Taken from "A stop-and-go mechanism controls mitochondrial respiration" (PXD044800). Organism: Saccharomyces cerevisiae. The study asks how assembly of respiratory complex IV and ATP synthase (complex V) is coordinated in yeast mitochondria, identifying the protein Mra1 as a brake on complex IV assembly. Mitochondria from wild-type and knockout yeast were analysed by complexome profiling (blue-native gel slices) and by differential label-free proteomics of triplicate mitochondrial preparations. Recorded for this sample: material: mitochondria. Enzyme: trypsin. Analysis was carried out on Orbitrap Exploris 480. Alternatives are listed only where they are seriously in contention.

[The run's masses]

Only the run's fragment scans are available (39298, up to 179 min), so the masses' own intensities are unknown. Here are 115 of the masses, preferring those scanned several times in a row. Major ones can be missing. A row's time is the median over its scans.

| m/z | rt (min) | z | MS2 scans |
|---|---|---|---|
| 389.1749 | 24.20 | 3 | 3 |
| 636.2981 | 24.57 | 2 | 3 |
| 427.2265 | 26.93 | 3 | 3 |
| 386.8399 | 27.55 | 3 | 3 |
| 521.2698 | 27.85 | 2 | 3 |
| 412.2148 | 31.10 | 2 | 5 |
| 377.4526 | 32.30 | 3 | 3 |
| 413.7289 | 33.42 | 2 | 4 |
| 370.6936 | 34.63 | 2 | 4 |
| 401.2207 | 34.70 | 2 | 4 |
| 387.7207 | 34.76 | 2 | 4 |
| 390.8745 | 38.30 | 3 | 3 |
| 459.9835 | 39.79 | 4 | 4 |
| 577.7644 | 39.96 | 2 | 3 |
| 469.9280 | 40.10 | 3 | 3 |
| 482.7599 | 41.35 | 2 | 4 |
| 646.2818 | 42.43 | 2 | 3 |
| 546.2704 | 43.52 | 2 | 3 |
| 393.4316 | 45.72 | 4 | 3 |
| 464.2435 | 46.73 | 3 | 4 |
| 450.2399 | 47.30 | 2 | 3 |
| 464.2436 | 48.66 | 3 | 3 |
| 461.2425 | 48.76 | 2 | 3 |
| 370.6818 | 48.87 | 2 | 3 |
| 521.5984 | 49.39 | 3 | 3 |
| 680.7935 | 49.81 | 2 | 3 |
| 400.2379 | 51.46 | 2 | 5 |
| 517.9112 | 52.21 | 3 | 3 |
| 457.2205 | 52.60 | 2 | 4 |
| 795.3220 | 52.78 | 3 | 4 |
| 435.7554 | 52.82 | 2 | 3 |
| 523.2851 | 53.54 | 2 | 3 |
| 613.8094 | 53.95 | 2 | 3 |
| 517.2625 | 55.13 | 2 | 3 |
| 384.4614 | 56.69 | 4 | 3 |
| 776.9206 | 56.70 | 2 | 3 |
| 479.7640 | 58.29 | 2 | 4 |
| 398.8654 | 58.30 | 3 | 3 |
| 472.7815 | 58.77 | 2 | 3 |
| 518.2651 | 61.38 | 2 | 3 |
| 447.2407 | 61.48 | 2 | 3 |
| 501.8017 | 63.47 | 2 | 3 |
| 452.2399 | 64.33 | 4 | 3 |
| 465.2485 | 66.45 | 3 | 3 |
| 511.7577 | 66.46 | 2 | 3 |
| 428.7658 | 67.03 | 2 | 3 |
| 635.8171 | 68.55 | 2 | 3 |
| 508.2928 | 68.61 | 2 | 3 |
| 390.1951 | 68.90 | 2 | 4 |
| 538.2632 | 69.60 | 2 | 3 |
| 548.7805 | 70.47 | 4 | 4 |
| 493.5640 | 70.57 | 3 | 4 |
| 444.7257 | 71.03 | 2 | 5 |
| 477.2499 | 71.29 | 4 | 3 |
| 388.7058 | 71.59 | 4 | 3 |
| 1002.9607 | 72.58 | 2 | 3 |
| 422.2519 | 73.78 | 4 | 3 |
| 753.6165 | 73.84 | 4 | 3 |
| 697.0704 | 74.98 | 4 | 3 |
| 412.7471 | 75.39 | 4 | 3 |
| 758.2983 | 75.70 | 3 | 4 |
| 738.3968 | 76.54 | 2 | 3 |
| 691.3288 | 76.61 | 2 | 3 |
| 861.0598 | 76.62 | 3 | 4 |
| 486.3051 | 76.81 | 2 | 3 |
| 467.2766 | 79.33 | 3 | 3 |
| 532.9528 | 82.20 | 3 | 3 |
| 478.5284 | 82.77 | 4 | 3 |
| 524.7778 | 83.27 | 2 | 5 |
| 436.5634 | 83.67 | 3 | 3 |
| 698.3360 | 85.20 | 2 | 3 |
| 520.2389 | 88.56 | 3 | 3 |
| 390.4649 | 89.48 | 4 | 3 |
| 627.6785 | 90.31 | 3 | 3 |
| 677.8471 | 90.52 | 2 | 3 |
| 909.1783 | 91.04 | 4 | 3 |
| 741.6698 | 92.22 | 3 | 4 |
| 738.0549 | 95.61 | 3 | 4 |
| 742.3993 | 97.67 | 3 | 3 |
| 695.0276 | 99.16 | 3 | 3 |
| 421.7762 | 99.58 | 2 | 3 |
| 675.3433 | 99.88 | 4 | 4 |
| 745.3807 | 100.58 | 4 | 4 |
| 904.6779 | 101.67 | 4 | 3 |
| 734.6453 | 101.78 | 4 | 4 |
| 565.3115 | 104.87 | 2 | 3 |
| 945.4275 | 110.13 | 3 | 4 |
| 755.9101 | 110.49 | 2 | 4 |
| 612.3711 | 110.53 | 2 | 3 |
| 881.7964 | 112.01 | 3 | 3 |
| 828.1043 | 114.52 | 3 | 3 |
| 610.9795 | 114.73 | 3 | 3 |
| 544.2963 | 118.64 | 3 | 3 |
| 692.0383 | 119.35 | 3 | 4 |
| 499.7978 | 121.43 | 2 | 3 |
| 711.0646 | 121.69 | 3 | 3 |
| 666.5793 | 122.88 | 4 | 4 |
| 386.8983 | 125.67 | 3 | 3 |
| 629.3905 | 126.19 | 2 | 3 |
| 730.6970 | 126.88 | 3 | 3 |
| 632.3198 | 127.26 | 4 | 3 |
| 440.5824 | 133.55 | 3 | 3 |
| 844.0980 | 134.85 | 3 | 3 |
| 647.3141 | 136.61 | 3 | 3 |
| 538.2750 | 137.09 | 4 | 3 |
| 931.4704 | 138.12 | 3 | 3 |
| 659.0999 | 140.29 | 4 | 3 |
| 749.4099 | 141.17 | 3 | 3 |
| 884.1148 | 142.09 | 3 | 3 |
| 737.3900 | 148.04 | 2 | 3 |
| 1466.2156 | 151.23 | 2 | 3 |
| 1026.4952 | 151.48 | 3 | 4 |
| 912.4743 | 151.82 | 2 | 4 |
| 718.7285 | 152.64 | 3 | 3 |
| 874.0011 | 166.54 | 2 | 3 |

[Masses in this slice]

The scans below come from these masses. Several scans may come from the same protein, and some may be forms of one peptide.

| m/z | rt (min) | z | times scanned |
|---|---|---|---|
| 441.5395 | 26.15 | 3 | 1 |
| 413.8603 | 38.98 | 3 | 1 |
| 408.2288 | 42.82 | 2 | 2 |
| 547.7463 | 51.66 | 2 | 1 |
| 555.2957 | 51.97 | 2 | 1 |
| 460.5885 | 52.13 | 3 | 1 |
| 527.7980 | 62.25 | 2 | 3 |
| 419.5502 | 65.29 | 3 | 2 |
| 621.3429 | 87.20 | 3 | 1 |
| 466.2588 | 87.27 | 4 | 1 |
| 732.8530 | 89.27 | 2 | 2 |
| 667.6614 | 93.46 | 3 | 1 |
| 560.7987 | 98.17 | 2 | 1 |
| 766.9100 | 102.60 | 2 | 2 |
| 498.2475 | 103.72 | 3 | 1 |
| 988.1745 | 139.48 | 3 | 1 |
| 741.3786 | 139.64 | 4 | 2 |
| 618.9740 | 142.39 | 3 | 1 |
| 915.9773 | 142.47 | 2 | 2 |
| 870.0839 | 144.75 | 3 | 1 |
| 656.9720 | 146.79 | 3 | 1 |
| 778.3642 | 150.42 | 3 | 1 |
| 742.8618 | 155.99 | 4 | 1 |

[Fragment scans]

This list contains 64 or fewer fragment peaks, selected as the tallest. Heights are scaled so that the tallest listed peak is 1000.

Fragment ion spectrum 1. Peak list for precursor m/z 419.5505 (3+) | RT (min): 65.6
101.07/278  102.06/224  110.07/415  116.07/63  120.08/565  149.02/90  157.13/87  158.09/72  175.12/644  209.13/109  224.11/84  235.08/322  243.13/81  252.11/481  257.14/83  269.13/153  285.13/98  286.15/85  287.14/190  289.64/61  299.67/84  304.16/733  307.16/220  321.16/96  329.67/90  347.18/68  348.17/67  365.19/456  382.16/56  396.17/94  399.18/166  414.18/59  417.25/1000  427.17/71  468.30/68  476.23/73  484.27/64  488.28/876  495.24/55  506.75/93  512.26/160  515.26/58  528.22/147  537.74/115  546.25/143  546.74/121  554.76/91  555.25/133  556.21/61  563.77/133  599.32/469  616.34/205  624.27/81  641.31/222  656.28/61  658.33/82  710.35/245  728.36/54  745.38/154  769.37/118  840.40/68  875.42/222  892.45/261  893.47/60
Best candidate: LNHFEQAIER
Match confidence: 0.99
Ions assigned: 101.07 [imm Q], 102.06 [imm E], 110.07 [imm H], 120.08 [imm F], 158.09 [y1-NH3+], 175.12 [y1+], 209.13 [y3++], 224.11 [internal-NH-CO], 243.13 [internal-IE], 252.11 [internal-NH], 257.14 [internal-HF-CO], 285.13 [internal-HF], 286.15 [y2-H2O+], 287.14 [y2-NH3+], 299.67 [y5-H2O++], 304.16 [y2+], 321.16 [b5++], 347.18 [b3-H2O+], 348.17 [b3-NH3+], 365.19 [b3+], 396.17 [internal-HFE-H2O], 399.18 [internal-NHF], 414.18 [internal-HFE], 417.25 [y3+], 484.27 [a4+], 488.28 [y4+], 495.24 [b4-NH3+], 506.75 [y8-NH3++], 512.26 [b4+], 515.26 [y8++], 528.22 [internal-NHFE], 563.77 [y9-NH3++], 599.32 [y5-NH3+], 616.34 [y5+], 624.27 [b5-NH3+], 641.31 [b5+], 728.36 [y6-NH3+], 745.38 [y6+], 769.37 [b6+], 840.40 [b7+], 875.42 [y7-NH3+], 892.45 [y7+]

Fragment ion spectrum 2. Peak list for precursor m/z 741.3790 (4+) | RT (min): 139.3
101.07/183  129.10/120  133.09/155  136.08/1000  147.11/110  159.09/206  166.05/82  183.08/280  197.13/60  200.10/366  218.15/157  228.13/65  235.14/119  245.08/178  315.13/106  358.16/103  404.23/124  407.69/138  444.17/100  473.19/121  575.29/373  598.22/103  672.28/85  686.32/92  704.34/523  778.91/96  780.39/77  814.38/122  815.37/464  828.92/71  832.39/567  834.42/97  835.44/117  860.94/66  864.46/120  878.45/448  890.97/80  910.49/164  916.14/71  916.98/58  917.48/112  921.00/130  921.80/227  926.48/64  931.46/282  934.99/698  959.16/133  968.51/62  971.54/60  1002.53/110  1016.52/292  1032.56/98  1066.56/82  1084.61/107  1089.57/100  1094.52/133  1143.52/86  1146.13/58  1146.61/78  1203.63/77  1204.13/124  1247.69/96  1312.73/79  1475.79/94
Best candidate: AQDELDIDKDFRIPVLYVQEGNWAK
Match confidence: 0.99
Ions assigned: 101.07 [imm Q], 129.10 [y1-H2O+], 136.08 [imm Y], 147.11 [y1+], 159.09 [imm W], 183.08 [b2-NH3+], 197.13 [internal-PV], 200.10 [b2+], 218.15 [y2+], 228.13 [internal-VQ], 245.08 [internal-DE], 315.13 [b3+], 358.16 [internal-DEL], 404.23 [y3+], 407.69 [y7-H2O++], 444.17 [b4+], 473.19 [internal-DELD], 575.29 [y5+], 672.28 [b6+], 686.32 [y6-H2O+], 704.34 [y6+], 780.39 [b13++], 814.38 [y7-H2O+], 815.37 [y7-NH3+], 828.92 [b14++], 832.39 [y7+], 878.45 [b15++], 910.49 [y15++], 921.80 [y23+++], 926.48 [b16-NH3++], 931.46 [y8+], 934.99 [b16++], 1016.52 [b17++], 1089.57 [y18++], 1094.52 [y9+], 1143.52 [b10+], 1203.63 [y20++], 1204.13 [y20++ 13C]

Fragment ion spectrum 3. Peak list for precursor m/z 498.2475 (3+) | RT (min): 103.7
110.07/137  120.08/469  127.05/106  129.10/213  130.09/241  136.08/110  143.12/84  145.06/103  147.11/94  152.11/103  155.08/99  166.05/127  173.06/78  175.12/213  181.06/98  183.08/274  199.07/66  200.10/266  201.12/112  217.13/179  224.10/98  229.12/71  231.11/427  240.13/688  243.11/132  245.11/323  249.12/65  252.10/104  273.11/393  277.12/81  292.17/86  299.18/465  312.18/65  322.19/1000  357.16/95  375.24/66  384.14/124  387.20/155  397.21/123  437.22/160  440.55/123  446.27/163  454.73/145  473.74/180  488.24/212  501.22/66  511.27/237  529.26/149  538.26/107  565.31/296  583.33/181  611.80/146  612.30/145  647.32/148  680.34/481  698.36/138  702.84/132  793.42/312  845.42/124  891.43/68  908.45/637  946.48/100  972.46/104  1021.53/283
Best candidate: unidentified

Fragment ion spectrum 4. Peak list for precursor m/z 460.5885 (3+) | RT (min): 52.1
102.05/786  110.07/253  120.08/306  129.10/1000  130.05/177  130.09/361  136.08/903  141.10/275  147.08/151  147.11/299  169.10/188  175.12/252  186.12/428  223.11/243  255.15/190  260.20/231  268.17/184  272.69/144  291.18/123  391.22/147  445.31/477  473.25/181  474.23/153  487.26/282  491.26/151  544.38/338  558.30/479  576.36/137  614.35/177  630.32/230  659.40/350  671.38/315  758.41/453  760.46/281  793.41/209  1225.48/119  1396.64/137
Best candidate: KFNTETDVK(cam)IK
Match confidence: 0.90
Ions assigned: 102.05 [imm E], 120.08 [imm F], 129.10 [y1-H2O+], 130.09 [y1-NH3+], 147.11 [y1+], 260.20 [y2+], 272.69 [y4++], 445.31 [y3+], 473.25 [b4-H2O+], 474.23 [b4-NH3+], 487.26 [y8-NH3++], 491.26 [b4+], 544.38 [y4+], 659.40 [y5+], 760.46 [y6+]

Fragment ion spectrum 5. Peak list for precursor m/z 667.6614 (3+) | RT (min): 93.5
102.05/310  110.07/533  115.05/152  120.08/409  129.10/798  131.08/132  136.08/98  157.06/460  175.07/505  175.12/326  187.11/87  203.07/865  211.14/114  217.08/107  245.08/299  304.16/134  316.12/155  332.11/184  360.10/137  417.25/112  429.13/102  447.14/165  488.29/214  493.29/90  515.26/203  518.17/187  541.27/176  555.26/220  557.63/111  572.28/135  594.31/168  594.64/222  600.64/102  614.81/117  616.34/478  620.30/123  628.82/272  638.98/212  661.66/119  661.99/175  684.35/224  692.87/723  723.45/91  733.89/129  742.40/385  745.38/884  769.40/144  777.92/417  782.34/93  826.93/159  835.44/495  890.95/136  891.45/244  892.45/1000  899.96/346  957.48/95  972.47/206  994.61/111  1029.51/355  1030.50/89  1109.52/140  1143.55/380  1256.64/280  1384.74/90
Relative to scan 1, the neutral mass is about 744.33 Da heavier. Shared peaks include that scan's y1+, y2+, y3+, y4+, y5+, y6+, y7+ and y8++. Moved by the same mass: that scan's b3+ to 1109.52 (b10+ here).
Best candidate: SDEDAVKLNHFEQAIER
Match confidence: 0.99
Ions assigned: 102.05 [imm E], 110.07 [imm H], 120.08 [imm F], 175.07 [a2+], 175.12 [y1+], 203.07 [b2+], 217.08 [internal-DE-CO], 245.08 [internal-DE], 304.16 [y2+], 316.12 [internal-EDA], 332.11 [b3+], 360.10 [internal-DED], 417.25 [y3+], 429.13 [b4-H2O+], 447.14 [b4+], 488.29 [y4+], 493.29 [internal-KLNH], 515.26 [y8++], 518.17 [b5+], 555.26 [b10++], 572.28 [y9++], 616.34 [y5+], 620.30 [y10-NH3++], 628.82 [y10++], 661.66 [precursor-H2O+++], 661.99 [precursor-NH3+++], 684.35 [y11-NH3++], 692.87 [y11++], 733.89 [y12-NH3++], 742.40 [y12++], 745.38 [y6+], 769.40 [y13-NH3++], 777.92 [y13++], 826.93 [y14-NH3++], 835.44 [y14++], 890.95 [y15-H2O++], 891.45 [y15-NH3++], 892.45 [y7+], 899.96 [y15++], 957.48 [y16++], 972.47 [b9+], 1029.51 [y8+], 1109.52 [b10+], 1143.55 [y9+], 1256.64 [y10+], 1384.74 [y11+]

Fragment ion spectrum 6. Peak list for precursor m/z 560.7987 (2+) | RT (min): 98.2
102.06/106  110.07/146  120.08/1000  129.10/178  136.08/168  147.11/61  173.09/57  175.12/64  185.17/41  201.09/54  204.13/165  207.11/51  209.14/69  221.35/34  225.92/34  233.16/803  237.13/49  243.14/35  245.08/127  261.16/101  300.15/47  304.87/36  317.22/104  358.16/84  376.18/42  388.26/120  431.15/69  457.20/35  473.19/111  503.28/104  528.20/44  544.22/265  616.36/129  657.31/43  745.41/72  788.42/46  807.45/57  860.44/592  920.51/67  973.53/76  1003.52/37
Best candidate: FIDEIDAIGK
Match confidence: 0.99
Ions assigned: 102.06 [imm E], 120.08 [imm F], 129.10 [y1-H2O+], 147.11 [y1+], 204.13 [y2+], 233.16 [a2+], 243.14 [y5-H2O++], 245.08 [internal-DE], 261.16 [b2+], 317.22 [y3+], 358.16 [internal-IDE], 376.18 [b3+], 388.26 [y4+], 473.19 [internal-DEID], 503.28 [y5+], 616.36 [y6+], 745.41 [y7+], 860.44 [y8+], 973.53 [y9+]

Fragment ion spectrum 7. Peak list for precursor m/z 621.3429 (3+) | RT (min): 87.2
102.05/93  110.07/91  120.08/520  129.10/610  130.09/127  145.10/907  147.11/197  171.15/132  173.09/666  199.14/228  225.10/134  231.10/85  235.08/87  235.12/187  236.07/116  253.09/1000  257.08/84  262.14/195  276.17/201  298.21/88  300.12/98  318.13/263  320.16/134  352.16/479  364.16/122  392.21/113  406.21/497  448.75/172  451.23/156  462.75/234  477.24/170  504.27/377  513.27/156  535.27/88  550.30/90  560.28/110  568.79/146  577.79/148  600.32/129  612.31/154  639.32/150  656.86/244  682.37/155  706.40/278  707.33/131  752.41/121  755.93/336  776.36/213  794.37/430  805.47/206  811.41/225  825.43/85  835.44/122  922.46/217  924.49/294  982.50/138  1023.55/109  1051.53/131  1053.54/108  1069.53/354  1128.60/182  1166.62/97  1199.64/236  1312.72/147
Best candidate: DHVVVLAGTNRPDILDK
Match confidence: 0.99
Ions assigned: 110.07 [imm H], 129.10 [y1-H2O+], 130.09 [y1-NH3+], 147.11 [y1+], 225.10 [a2+], 235.08 [b2-H2O+], 253.09 [b2+], 262.14 [y2+], 298.21 [internal-VVV], 352.16 [b3+], 451.23 [b4+], 550.30 [b5+], 600.32 [y11++], 656.86 [y12++], 706.40 [y13++], 755.93 [y14++], 805.47 [y15++], 1128.60 [y10+], 1199.64 [y11+], 1312.72 [y12+]

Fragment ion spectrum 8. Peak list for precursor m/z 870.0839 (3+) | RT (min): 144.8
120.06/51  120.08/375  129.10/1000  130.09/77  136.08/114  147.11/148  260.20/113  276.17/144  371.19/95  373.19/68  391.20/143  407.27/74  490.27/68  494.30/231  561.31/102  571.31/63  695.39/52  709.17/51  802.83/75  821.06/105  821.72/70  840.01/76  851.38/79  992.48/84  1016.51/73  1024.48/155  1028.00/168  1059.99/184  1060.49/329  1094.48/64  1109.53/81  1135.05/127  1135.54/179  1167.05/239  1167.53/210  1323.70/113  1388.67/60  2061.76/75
Best candidate: FKDVAGC(cam)DEAKEEIM(ox)EFVSFLK
Match confidence: 0.90
Ions assigned: 120.08 [imm F], 129.10 [y1-H2O+], 130.09 [y1-NH3+], 147.11 [y1+], 260.20 [y2+], 276.17 [b2+], 373.19 [b3-H2O+], 391.20 [b3+], 407.27 [y3+], 490.27 [b4+], 494.30 [y4+], 561.31 [b5+], 821.06 [y21+++], 992.48 [y17-CH4SO++], 1016.51 [y8+], 1024.48 [y17++], 1028.00 [y18-CH4SO++], 1059.99 [y18++], 1060.49 [y18++ 13C], 1109.53 [y19++], 1167.05 [y20++]

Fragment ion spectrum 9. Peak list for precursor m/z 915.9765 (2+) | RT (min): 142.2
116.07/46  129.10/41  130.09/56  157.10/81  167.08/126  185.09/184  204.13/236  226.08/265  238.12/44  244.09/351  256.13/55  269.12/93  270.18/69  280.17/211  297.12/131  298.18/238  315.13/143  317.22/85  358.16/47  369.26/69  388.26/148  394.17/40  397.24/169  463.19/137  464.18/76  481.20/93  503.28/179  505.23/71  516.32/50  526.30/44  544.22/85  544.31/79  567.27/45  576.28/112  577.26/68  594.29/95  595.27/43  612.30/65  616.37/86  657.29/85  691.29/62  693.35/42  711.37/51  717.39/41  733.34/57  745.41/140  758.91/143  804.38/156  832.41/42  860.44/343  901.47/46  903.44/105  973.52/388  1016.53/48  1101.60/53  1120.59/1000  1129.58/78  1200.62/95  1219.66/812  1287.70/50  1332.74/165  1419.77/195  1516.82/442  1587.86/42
Compared with scan 6, the neutral mass is about 710.36 Da heavier. The peaks in common include scan 6's y2+, y3+, y4+, y5+, y6+, y7+, y8+ and y9+.
Best candidate: ENAPSIVFIDEIDAIGK
Match confidence: 0.99
Ions assigned: 129.10 [y1-H2O+], 130.09 [y1-NH3+], 157.10 [internal-PS-CO], 167.08 [internal-PS-H2O], 185.09 [internal-PS], 204.13 [y2+], 226.08 [b2-H2O+], 238.12 [internal-APS-H2O], 244.09 [b2+], 256.13 [internal-APS], 280.17 [internal-PSI-H2O], 297.12 [b3-H2O+], 298.18 [internal-PSI], 315.13 [b3+], 317.22 [y3+], 358.16 [internal-IDE], 388.26 [y4+], 394.17 [b4-H2O+], 397.24 [internal-PSIV], 481.20 [b5-H2O+], 503.28 [y5+], 505.23 [internal-FIDE], 544.31 [internal-PSIVF], 594.29 [b6-H2O+], 595.27 [b6-NH3+], 612.30 [b6+], 616.37 [y6+], 693.35 [b7-H2O+], 711.37 [b7+], 745.41 [y7+], 758.91 [y14++], 860.44 [y8+], 973.52 [y9+], 1120.59 [y10+], 1219.66 [y11+], 1332.74 [y12+], 1419.77 [y13+], 1516.82 [y14+], 1587.86 [y15+]

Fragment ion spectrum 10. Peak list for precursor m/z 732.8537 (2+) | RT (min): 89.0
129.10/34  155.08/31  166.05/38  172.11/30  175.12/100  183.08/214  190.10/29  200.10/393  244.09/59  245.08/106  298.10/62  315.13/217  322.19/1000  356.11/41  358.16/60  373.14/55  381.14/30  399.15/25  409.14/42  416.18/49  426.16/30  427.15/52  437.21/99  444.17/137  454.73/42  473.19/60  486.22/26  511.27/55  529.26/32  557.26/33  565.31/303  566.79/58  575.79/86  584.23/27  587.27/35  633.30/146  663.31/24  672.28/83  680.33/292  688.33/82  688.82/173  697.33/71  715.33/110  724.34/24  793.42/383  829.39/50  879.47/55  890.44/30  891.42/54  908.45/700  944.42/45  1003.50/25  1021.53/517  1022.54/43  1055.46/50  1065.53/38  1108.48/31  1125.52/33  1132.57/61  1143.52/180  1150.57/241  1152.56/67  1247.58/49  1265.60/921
Relative to scan 2, this peptide measures about 1497.79 Da lighter. The peaks in common include scan 2's b2+, b3+, b4+, b6+ and b10+. Shifted by that mass, divided by the ion's charge: scan 2's y20++ to 454.73 (y7++ here).
Best candidate: AQDELDIDKDFR
Match confidence: 0.99
Ions assigned: 172.11 [a2+], 175.12 [y1+], 183.08 [b2-NH3+], 200.10 [b2+], 244.09 [internal-QD], 245.08 [internal-DE], 298.10 [b3-NH3+], 315.13 [b3+], 322.19 [y2+], 358.16 [internal-DEL], 373.14 [internal-QDE], 416.18 [a4+], 426.16 [b4-H2O+], 427.15 [b4-NH3+], 437.21 [y3+], 444.17 [b4+], 454.73 [y7++], 473.19 [internal-DELD], 486.22 [internal-QDEL], 511.27 [y8++], 529.26 [a5+], 557.26 [b5+], 565.31 [y4+], 566.79 [y9-H2O++], 575.79 [y9++], 633.30 [y10++], 663.31 [y5-NH3+], 672.28 [b6+], 680.33 [y5+], 688.33 [y11-H2O++], 688.82 [y11-NH3++], 697.33 [y11++], 724.34 [precursor-NH3++], 793.42 [y6+], 890.44 [y7-H2O+], 891.42 [y7-NH3+], 908.45 [y7+], 1021.53 [y8+], 1125.52 [b10-H2O+], 1132.57 [y9-H2O+], 1143.52 [b10+], 1150.57 [y9+], 1247.58 [y10-H2O+], 1265.60 [y10+]
Another precursor seems to contribute: VDVSGEFTTNQLR [z=2] - 587.27 [b6+], 879.47 [y7+], 1065.53 [y9+], 1152.56 [y10+]

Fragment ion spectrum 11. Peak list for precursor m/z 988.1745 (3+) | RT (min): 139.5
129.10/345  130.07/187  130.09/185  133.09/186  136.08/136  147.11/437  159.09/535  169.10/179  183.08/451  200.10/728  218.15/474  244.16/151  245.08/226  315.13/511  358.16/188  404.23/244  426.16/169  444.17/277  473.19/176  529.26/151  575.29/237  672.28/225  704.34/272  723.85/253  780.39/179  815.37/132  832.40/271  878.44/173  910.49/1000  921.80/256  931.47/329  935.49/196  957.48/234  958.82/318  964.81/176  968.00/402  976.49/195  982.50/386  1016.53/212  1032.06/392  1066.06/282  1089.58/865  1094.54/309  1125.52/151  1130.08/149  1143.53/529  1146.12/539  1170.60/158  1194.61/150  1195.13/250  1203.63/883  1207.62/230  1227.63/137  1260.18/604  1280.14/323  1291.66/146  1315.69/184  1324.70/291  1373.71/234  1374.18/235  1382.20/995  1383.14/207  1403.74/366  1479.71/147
The same neutral mass as scan 2, at another charge and at about the same time. Shared peaks include scan 2's y5+, y6+, y7+, y8+, y9+, y15++, y18++ and y20++.
Best candidate: AQDELDIDKDFRIPVLYVQEGNWAK
Match confidence: 0.90
Ions assigned: 129.10 [y1-H2O+], 130.09 [y1-NH3+], 136.08 [imm Y], 147.11 [y1+], 159.09 [imm W], 183.08 [b2-NH3+], 200.10 [b2+], 218.15 [y2+], 245.08 [internal-DE], 315.13 [b3+], 358.16 [internal-DEL], 404.23 [y3+], 426.16 [b4-H2O+], 444.17 [b4+], 473.19 [internal-DELD], 575.29 [y5+], 672.28 [b6+], 704.34 [y6+], 723.85 [b12++], 780.39 [b13++], 815.37 [y7-NH3+], 832.40 [y7+], 878.44 [b15++], 910.49 [y15++], 931.47 [y8+], 968.00 [y16++], 982.50 [precursor-NH3+++], 1016.53 [b17++], 1032.06 [y17++], 1066.06 [b18++], 1089.58 [y18++], 1094.54 [y9+], 1125.52 [b10-H2O+], 1130.08 [b19++], 1143.53 [b10+], 1146.12 [y19++], 1194.61 [b20++], 1195.13 [y20-NH3++], 1203.63 [y20++], 1207.62 [y10+], 1260.18 [y21++], 1280.14 [b22++], 1315.69 [y22-H2O++], 1324.70 [y22++], 1373.71 [y23-NH3++], 1382.20 [y23++], 1403.74 [y12+]

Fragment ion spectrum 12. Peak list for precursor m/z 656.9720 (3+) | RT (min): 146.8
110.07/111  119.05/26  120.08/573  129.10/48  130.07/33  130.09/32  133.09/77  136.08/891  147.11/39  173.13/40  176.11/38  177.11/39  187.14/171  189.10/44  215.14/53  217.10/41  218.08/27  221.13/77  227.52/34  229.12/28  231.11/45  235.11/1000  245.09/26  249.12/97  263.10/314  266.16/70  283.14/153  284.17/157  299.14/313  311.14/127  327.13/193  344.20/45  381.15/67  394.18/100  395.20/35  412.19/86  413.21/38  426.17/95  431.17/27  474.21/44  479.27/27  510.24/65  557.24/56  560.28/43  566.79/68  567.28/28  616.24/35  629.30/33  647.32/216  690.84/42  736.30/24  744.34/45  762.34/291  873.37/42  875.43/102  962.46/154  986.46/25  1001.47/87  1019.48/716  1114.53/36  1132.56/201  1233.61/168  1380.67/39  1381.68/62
Best candidate: N(deam)FYYFTIGSIDSFEHK
Match confidence: 0.98
Ions assigned: 110.07 [imm H], 120.08 [imm F], 129.10 [y1-H2O+], 130.09 [y1-NH3+], 136.08 [imm Y], 147.11 [y1+], 187.14 [internal-TI-CO], 215.14 [internal-TI], 221.13 [internal-FT-CO], 229.12 [internal-ID], 231.11 [internal-FT-H2O], 235.11 [a2+], 245.09 [b2-H2O+], 249.12 [internal-FT], 263.10 [b2+], 266.16 [y2-H2O+], 283.14 [internal-FY-CO], 284.17 [y2+], 299.14 [internal-YY-CO], 311.14 [internal-FY], 327.13 [internal-YY], 394.18 [internal-YFT-H2O], 395.20 [y3-H2O+], 412.19 [internal-YFT], 426.17 [b3+], 474.21 [internal-FYY], 510.24 [y9++], 560.28 [y4+], 566.79 [y10++], 629.30 [y5-H2O+], 647.32 [y5+], 690.84 [y12++], 736.30 [b5+], 744.34 [y6-H2O+], 762.34 [y6+], 875.43 [y7+], 962.46 [y8+], 1001.47 [y9-H2O+], 1019.48 [y9+], 1132.56 [y10+], 1233.61 [y11+], 1380.67 [y12+]

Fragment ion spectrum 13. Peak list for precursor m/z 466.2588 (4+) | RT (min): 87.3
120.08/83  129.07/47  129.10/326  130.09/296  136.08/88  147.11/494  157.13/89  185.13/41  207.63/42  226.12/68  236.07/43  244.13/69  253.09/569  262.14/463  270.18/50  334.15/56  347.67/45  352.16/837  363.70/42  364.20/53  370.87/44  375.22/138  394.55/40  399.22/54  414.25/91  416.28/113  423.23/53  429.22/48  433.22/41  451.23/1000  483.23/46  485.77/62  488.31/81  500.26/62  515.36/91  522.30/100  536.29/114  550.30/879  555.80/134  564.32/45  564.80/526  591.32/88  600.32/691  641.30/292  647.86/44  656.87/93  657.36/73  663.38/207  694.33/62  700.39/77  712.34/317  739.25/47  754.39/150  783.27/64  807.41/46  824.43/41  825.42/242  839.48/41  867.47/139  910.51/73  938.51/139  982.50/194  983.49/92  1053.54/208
Same neutral mass as scan 7, at another charge and at about the same time. Recurring here: that scan's b2+, b3+, b4+, b5+, y1+, y2+ and y11++.
Best candidate: DHVVVLAGTNRPDILDK
Match confidence: 0.99
Ions assigned: 129.07 [internal-AG], 129.10 [y1-H2O+], 130.09 [y1-NH3+], 147.11 [y1+], 157.13 [internal-LA-CO], 185.13 [internal-LA], 226.12 [b4++], 244.13 [y2-H2O+], 253.09 [b2+], 262.14 [y2+], 334.15 [b3-H2O+], 352.16 [b3+], 375.22 [y3+], 423.23 [a4+], 429.22 [internal-GTNR], 433.22 [b4-H2O+], 451.23 [b4+], 483.23 [internal-NRPD], 485.77 [y8++], 488.31 [y4+], 522.30 [a5+], 536.29 [y9++], 550.30 [b5+], 555.80 [y10-H2O++], 564.80 [y10++], 591.32 [y11-H2O++], 600.32 [y11++], 647.86 [y12-H2O++], 663.38 [b6+], 700.39 [y6+]

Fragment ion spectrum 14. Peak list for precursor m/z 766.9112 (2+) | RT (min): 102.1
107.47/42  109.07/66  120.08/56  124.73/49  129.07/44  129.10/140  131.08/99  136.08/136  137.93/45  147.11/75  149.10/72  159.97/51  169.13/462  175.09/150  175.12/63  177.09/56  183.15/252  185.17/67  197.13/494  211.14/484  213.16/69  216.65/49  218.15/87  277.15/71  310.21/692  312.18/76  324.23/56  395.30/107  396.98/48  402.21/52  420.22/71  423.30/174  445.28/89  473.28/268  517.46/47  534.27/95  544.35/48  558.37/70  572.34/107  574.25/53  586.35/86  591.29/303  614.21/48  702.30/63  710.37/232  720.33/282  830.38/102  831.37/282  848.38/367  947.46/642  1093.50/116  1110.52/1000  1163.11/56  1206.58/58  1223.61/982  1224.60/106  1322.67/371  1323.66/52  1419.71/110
Best candidate: IPVLYVQEGNW(ox)AK
Match confidence: 0.90
Ions assigned: 129.10 [y1-H2O+], 136.08 [imm Y], 147.11 [y1+], 169.13 [internal-PV-CO], 183.15 [a2+], 185.17 [internal-VL-CO], 197.13 [internal-PV], 211.14 [b2+], 213.16 [internal-VL], 218.15 [y2+], 277.15 [internal-LY], 310.21 [b3+], 395.30 [a4+], 420.22 [y3+], 423.30 [b4+], 473.28 [internal-PVLY], 534.27 [y4+], 572.34 [internal-PVLYV], 586.35 [b5+], 591.29 [y5+], 710.37 [y12++], 720.33 [y6+], 830.38 [y7-H2O+], 831.37 [y7-NH3+], 848.38 [y7+], 947.46 [y8+], 1093.50 [y9-NH3+], 1110.52 [y9+], 1206.58 [y10-NH3+], 1223.61 [y10+], 1322.67 [y11+], 1419.71 [y12+]

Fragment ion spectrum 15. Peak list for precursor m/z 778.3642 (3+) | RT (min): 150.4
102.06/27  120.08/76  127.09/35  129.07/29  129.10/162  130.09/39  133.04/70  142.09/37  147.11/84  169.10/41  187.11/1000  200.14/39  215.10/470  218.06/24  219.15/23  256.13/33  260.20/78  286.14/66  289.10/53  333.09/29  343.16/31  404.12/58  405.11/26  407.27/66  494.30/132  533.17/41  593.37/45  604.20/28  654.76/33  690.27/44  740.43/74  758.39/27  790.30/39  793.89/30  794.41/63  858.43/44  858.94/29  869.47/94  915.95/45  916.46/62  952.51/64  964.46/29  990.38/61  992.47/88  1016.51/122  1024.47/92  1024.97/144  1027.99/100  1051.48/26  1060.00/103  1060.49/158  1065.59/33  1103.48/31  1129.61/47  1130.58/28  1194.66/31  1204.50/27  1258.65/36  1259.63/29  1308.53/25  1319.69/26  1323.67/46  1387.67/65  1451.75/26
Relative to scan 8, the neutral mass is about 275.16 Da lighter. The peaks in common include scan 8's y1+, y2+, y3+, y4+, y8+, y17++ and y18++. Moved by the same mass: scan 8's b4+ to 215.10 (b2+ here), b5+ to 286.14 (b3+ here).
Best candidate: DVAGC(cam)DEAKEEIM(ox)EFVSFLK
Match confidence: 0.99
Ions assigned: 102.06 [imm E], 120.08 [imm F], 129.07 [internal-AG], 129.10 [y1-H2O+], 130.09 [y1-NH3+], 133.04 [imm C(cam)], 147.11 [y1+], 187.11 [a2+], 200.14 [internal-AK], 215.10 [b2+], 218.06 [internal-GC(cam)], 260.20 [y2+], 286.14 [b3+], 289.10 [internal-AGC(cam)], 333.09 [internal-GC(cam)D], 343.16 [b4+], 405.11 [internal-C(cam)DE], 407.27 [y3+], 494.30 [y4+], 593.37 [y5+], 740.43 [y6+], 758.39 [y12++], 858.43 [y14++], 869.47 [y7+], 915.95 [y15++], 916.46 [y15++ 13C], 952.51 [y8-CH4SO+], 992.47 [y17-CH4SO++], 1016.51 [y8+], 1024.47 [y17++], 1024.97 [y17++ 13C], 1027.99 [y18-CH4SO++], 1051.48 [y18-NH3++], 1060.00 [y18++], 1060.49 [y18++ 13C], 1129.61 [y9+], 1258.65 [y10+], 1387.67 [y11+]

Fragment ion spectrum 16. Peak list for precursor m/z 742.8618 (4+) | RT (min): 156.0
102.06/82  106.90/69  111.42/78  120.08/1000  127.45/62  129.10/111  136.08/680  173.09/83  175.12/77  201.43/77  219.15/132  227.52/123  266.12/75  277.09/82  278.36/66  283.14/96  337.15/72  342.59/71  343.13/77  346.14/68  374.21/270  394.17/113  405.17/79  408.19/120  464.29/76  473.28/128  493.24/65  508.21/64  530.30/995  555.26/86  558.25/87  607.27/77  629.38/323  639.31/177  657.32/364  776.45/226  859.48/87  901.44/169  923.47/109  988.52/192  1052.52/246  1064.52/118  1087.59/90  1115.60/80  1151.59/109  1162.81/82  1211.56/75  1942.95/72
Best candidate: ATAGEAGVPFYFVSGSEFVEM(ox)FVGVGAAR
Match confidence: 0.99
Ions assigned: 102.06 [imm E], 120.08 [imm F], 136.08 [imm Y], 173.09 [b2+], 175.12 [y1+], 277.09 [internal-EM(ox)], 283.14 [b4-H2O+], 374.21 [y4+], 408.19 [internal-PFY], 473.28 [y5+], 530.30 [y6+], 555.26 [internal-PFYF], 558.25 [b7+], 629.38 [y7+], 639.31 [b8-H2O+], 657.32 [b8+], 776.45 [y8+], 859.48 [y9-CH4SO+], 901.44 [b10+], 923.47 [y9+], 988.52 [y10-CH4SO+], 1052.52 [y10+], 1064.52 [b11+], 1087.59 [y11-CH4SO+], 1151.59 [y11+], 1211.56 [b12+]

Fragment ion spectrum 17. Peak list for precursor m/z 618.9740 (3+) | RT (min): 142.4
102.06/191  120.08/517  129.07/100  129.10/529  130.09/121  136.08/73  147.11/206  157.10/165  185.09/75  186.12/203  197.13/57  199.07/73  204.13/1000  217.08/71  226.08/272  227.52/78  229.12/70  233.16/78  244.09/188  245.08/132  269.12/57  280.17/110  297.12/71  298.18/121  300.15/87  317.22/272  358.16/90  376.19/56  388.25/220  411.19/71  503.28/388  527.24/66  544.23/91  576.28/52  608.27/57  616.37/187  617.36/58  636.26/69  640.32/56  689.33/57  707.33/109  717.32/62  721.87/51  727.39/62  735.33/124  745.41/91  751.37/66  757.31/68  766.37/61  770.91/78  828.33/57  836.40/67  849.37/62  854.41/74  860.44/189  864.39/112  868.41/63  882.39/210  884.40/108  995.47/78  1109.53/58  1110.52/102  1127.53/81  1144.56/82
Best candidate: unknown

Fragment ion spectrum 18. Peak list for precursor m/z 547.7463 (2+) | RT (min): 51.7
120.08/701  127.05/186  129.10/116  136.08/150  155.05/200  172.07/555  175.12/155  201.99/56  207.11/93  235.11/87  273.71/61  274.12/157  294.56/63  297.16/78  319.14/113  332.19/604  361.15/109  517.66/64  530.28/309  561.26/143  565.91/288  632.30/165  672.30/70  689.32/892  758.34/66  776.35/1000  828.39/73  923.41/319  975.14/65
Best candidate: GNFSGAND(me)E(me)R
Match confidence: 0.80
Other candidates: GNFSGANDE(me)R(me) 0.10
The doubt is over which residue is modified.
Ions assigned, assuming the first: 120.08 [imm F], 155.05 [b2-NH3+], 172.07 [b2+], 175.12 [y1+], 207.11 [internal-FS-CO], 235.11 [internal-FS], 319.14 [b3+], 561.26 [y4+], 632.30 [y5+], 672.30 [y6-NH3+], 689.32 [y6+], 758.34 [y7-H2O+], 776.35 [y7+], 923.41 [y8+]

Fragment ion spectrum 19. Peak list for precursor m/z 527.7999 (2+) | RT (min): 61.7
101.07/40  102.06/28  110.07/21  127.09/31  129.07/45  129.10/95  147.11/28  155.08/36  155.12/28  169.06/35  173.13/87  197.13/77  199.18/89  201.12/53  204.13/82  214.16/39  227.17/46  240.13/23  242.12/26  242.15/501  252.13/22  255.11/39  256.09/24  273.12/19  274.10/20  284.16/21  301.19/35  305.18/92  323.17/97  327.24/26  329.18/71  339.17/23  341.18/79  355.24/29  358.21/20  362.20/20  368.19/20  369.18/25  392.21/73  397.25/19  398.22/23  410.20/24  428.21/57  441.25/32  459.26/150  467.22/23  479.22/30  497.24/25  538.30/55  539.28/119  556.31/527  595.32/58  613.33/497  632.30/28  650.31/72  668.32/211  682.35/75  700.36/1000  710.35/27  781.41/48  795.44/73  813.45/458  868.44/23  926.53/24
Best candidate: GAILSGPPGTGK
Match confidence: 0.99
Ions assigned: 101.07 [a2+], 127.09 [internal-GP-CO], 129.07 [b2+], 129.10 [y1-H2O+], 147.11 [y1+], 155.08 [internal-GP], 173.13 [internal-LS-CO], 199.18 [internal-IL-CO], 201.12 [internal-LS], 204.13 [y2+], 214.16 [a3+], 227.17 [internal-IL], 242.15 [b3+], 252.13 [internal-GPP], 305.18 [y3+], 327.24 [a4+], 339.17 [internal-SGPP], 355.24 [b4+], 362.20 [y4+], 398.22 [y9-H2O++], 410.20 [internal-PPGTG], 441.25 [y5-H2O+], 459.26 [y5+], 538.30 [y6-H2O+], 539.28 [y6-NH3+], 556.31 [y6+], 595.32 [y7-H2O+], 613.33 [y7+], 682.35 [y8-H2O+], 700.36 [y8+], 795.44 [y9-H2O+], 813.45 [y9+], 926.53 [y10+]

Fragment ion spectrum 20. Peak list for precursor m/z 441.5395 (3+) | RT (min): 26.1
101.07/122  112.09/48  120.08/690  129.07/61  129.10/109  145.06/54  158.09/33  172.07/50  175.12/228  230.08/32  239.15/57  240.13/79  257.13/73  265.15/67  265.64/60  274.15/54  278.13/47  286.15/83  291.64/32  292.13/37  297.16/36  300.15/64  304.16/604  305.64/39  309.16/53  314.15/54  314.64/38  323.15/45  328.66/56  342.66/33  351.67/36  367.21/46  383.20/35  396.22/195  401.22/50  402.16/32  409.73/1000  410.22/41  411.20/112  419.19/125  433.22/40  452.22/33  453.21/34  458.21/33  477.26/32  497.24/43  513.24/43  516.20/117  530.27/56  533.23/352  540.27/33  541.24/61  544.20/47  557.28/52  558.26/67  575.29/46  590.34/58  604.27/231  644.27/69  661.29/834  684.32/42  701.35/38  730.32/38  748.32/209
Best candidate: QKGNFSGANDER
Match confidence: 0.99
Ions assigned: 101.07 [a1+], 112.09 [imm R-NH3], 120.08 [b2-H2O++], 129.07 [internal-GA], 145.06 [internal-SG], 158.09 [y1-NH3+], 172.07 [internal-GN], 175.12 [y1+], 230.08 [internal-ND], 239.15 [b2-H2O+], 240.13 [b2-NH3+], 286.15 [y2-H2O+], 297.16 [b3-NH3+], 304.16 [y2+], 323.15 [b6-NH3++], 351.67 [b7-NH3++], 402.16 [y3-NH3+], 410.22 [b4-H2O+], 411.20 [b4-NH3+], 419.19 [y3+], 516.20 [y4-NH3+], 533.23 [y4+], 557.28 [b5-H2O+], 558.26 [b5-NH3+], 575.29 [b5+], 604.27 [y5+], 644.27 [y6-NH3+], 661.29 [y6+], 730.32 [y7-H2O+], 748.32 [y7+]

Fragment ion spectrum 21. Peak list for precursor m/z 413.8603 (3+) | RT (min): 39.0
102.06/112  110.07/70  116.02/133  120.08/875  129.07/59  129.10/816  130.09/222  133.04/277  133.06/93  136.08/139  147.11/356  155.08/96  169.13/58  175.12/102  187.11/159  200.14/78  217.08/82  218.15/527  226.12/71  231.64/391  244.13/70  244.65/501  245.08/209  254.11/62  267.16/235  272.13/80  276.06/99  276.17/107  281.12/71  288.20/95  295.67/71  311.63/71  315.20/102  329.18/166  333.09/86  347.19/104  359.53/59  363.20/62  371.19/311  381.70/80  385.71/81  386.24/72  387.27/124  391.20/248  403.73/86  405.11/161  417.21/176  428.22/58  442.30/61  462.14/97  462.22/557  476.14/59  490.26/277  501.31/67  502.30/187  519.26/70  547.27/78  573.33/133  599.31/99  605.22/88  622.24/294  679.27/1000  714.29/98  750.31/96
Against scan 8, the neutral mass is about 1368.67 Da lighter. Recurring here: scan 8's b2+, b3+, b4+ and y1+.
Best candidate: FKDVAGC(cam)DEAK
Match confidence: 0.99
Ions assigned: 102.06 [imm E], 120.08 [imm F], 129.07 [internal-AG], 129.10 [y1-H2O+], 130.09 [y1-NH3+], 133.04 [imm C(cam)], 147.11 [y1+], 200.14 [y2-H2O+], 217.08 [internal-DE-CO], 218.15 [y2+], 244.13 [internal-KD], 245.08 [internal-DE], 276.06 [internal-C(cam)D], 276.17 [b2+], 311.63 [y5++], 329.18 [y3-H2O+], 333.09 [internal-GC(cam)D], 347.19 [y3+], 363.20 [a3+], 391.20 [b3+], 405.11 [internal-C(cam)DE], 462.22 [y4+], 476.14 [internal-C(cam)DEA], 490.26 [b4+], 605.22 [y5-NH3+], 622.24 [y5+], 679.27 [y6+], 750.31 [y7+]

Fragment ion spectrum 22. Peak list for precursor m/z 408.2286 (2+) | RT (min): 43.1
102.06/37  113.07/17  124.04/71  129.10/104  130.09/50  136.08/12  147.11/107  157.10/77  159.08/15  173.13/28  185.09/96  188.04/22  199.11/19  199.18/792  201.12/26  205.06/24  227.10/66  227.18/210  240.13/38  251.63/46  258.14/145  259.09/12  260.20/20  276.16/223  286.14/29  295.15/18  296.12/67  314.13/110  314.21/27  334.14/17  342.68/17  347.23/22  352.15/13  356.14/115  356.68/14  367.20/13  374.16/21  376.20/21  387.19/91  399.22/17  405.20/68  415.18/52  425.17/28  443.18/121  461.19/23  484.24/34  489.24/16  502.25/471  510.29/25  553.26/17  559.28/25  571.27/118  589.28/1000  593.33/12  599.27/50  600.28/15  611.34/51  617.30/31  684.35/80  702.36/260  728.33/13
Best candidate: LLSPEEK
Match confidence: 0.99
Ions assigned: 102.06 [imm E], 129.10 [y1-H2O+], 130.09 [y1-NH3+], 147.11 [y1+], 157.10 [internal-SP-CO], 173.13 [internal-LS-CO], 185.09 [internal-SP], 199.11 [internal-PE-CO], 199.18 [a2+], 201.12 [internal-LS], 227.10 [internal-PE], 227.18 [b2+], 251.63 [y4++], 258.14 [y2-H2O+], 259.09 [internal-EE], 276.16 [y2+], 286.14 [y5-H2O++], 295.15 [y5++], 296.12 [internal-SPE-H2O], 314.13 [internal-SPE], 314.21 [b3+], 342.68 [y6-H2O++], 356.14 [internal-PEE], 387.19 [y3-H2O+], 399.22 [precursor-H2O++], 405.20 [y3+], 443.18 [internal-SPEE], 484.24 [y4-H2O+], 502.25 [y4+], 571.27 [y5-H2O+], 589.28 [y5+], 684.35 [y6-H2O+], 702.36 [y6+]

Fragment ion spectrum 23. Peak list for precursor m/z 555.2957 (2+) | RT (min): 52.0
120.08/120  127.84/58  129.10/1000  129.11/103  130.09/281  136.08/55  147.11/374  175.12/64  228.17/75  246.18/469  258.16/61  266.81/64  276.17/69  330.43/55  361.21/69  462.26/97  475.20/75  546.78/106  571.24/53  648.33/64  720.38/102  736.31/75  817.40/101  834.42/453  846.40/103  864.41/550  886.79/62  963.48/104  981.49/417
Best candidate: no confident match

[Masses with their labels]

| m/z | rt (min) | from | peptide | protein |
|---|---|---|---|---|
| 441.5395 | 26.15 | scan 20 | QKGNFSGANDER | YTA12 |
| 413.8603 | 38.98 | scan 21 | FKDVAGC(cam)DEAK | YTA12 |
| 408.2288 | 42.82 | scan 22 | LLSPEEK | YTA12 (or a close relative) |
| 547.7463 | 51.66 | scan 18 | GNFSGAND(me)E(me)R (site uncertain) | YTA12 |
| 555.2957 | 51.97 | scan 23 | not assigned | - |
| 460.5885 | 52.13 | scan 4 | KFNTETDVK(cam)IK | YTA12 |
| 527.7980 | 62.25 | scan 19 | GAILSGPPGTGK | YTA12 (or a close relative) |
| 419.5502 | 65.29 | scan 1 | LNHFEQAIER | YTA12 |
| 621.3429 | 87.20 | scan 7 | DHVVVLAGTNRPDILDK | YTA12 |
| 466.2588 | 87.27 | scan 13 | DHVVVLAGTNRPDILDK | YTA12 |
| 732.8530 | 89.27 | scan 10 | AQDELDIDKDFR | YTA12 |
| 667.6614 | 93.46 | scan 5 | SDEDAVKLNHFEQAIER | YTA12 |
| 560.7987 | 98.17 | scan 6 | FIDEIDAIGK | YTA12 (or a close relative) |
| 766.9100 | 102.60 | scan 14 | IPVLYVQEGNW(ox)AK | YTA12 |
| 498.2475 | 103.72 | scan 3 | not assigned | - |
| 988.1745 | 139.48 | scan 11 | AQDELDIDKDFRIPVLYVQEGNWAK | YTA12 |
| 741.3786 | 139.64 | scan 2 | AQDELDIDKDFRIPVLYVQEGNWAK | YTA12 |
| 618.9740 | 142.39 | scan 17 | not assigned | - |
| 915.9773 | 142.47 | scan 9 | ENAPSIVFIDEIDAIGK | YTA12 |
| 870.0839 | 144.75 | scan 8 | FKDVAGC(cam)DEAKEEIM(ox)EFVSFLK | YTA12 |
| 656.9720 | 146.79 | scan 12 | N(deam)FYYFTIGSIDSFEHK | YTA12 |
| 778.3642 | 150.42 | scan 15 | DVAGC(cam)DEAKEEIM(ox)EFVSFLK | YTA12 |
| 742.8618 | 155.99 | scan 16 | ATAGEAGVPFYFVSGSEFVEM(ox)FVGVGAAR | YTA12 |

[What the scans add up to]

- Scans 1, 2, 4, 5, 6, 7, 8, 9, 10, 11, 12, 13, 14, 15, 16, 18, 19, 20, 21 and 22: 18 peptides of Mitochondrial inner membrane m-AAA protease component YTA12 (YTA12, P40341). These scans cover residues 250-265, 269-293, 336-368, 383-394, 400-428, 438-454, 457-468, 486-502, 574-590 and 601-607 of its 825 residues. 3 of the peptides could also come from a close relative.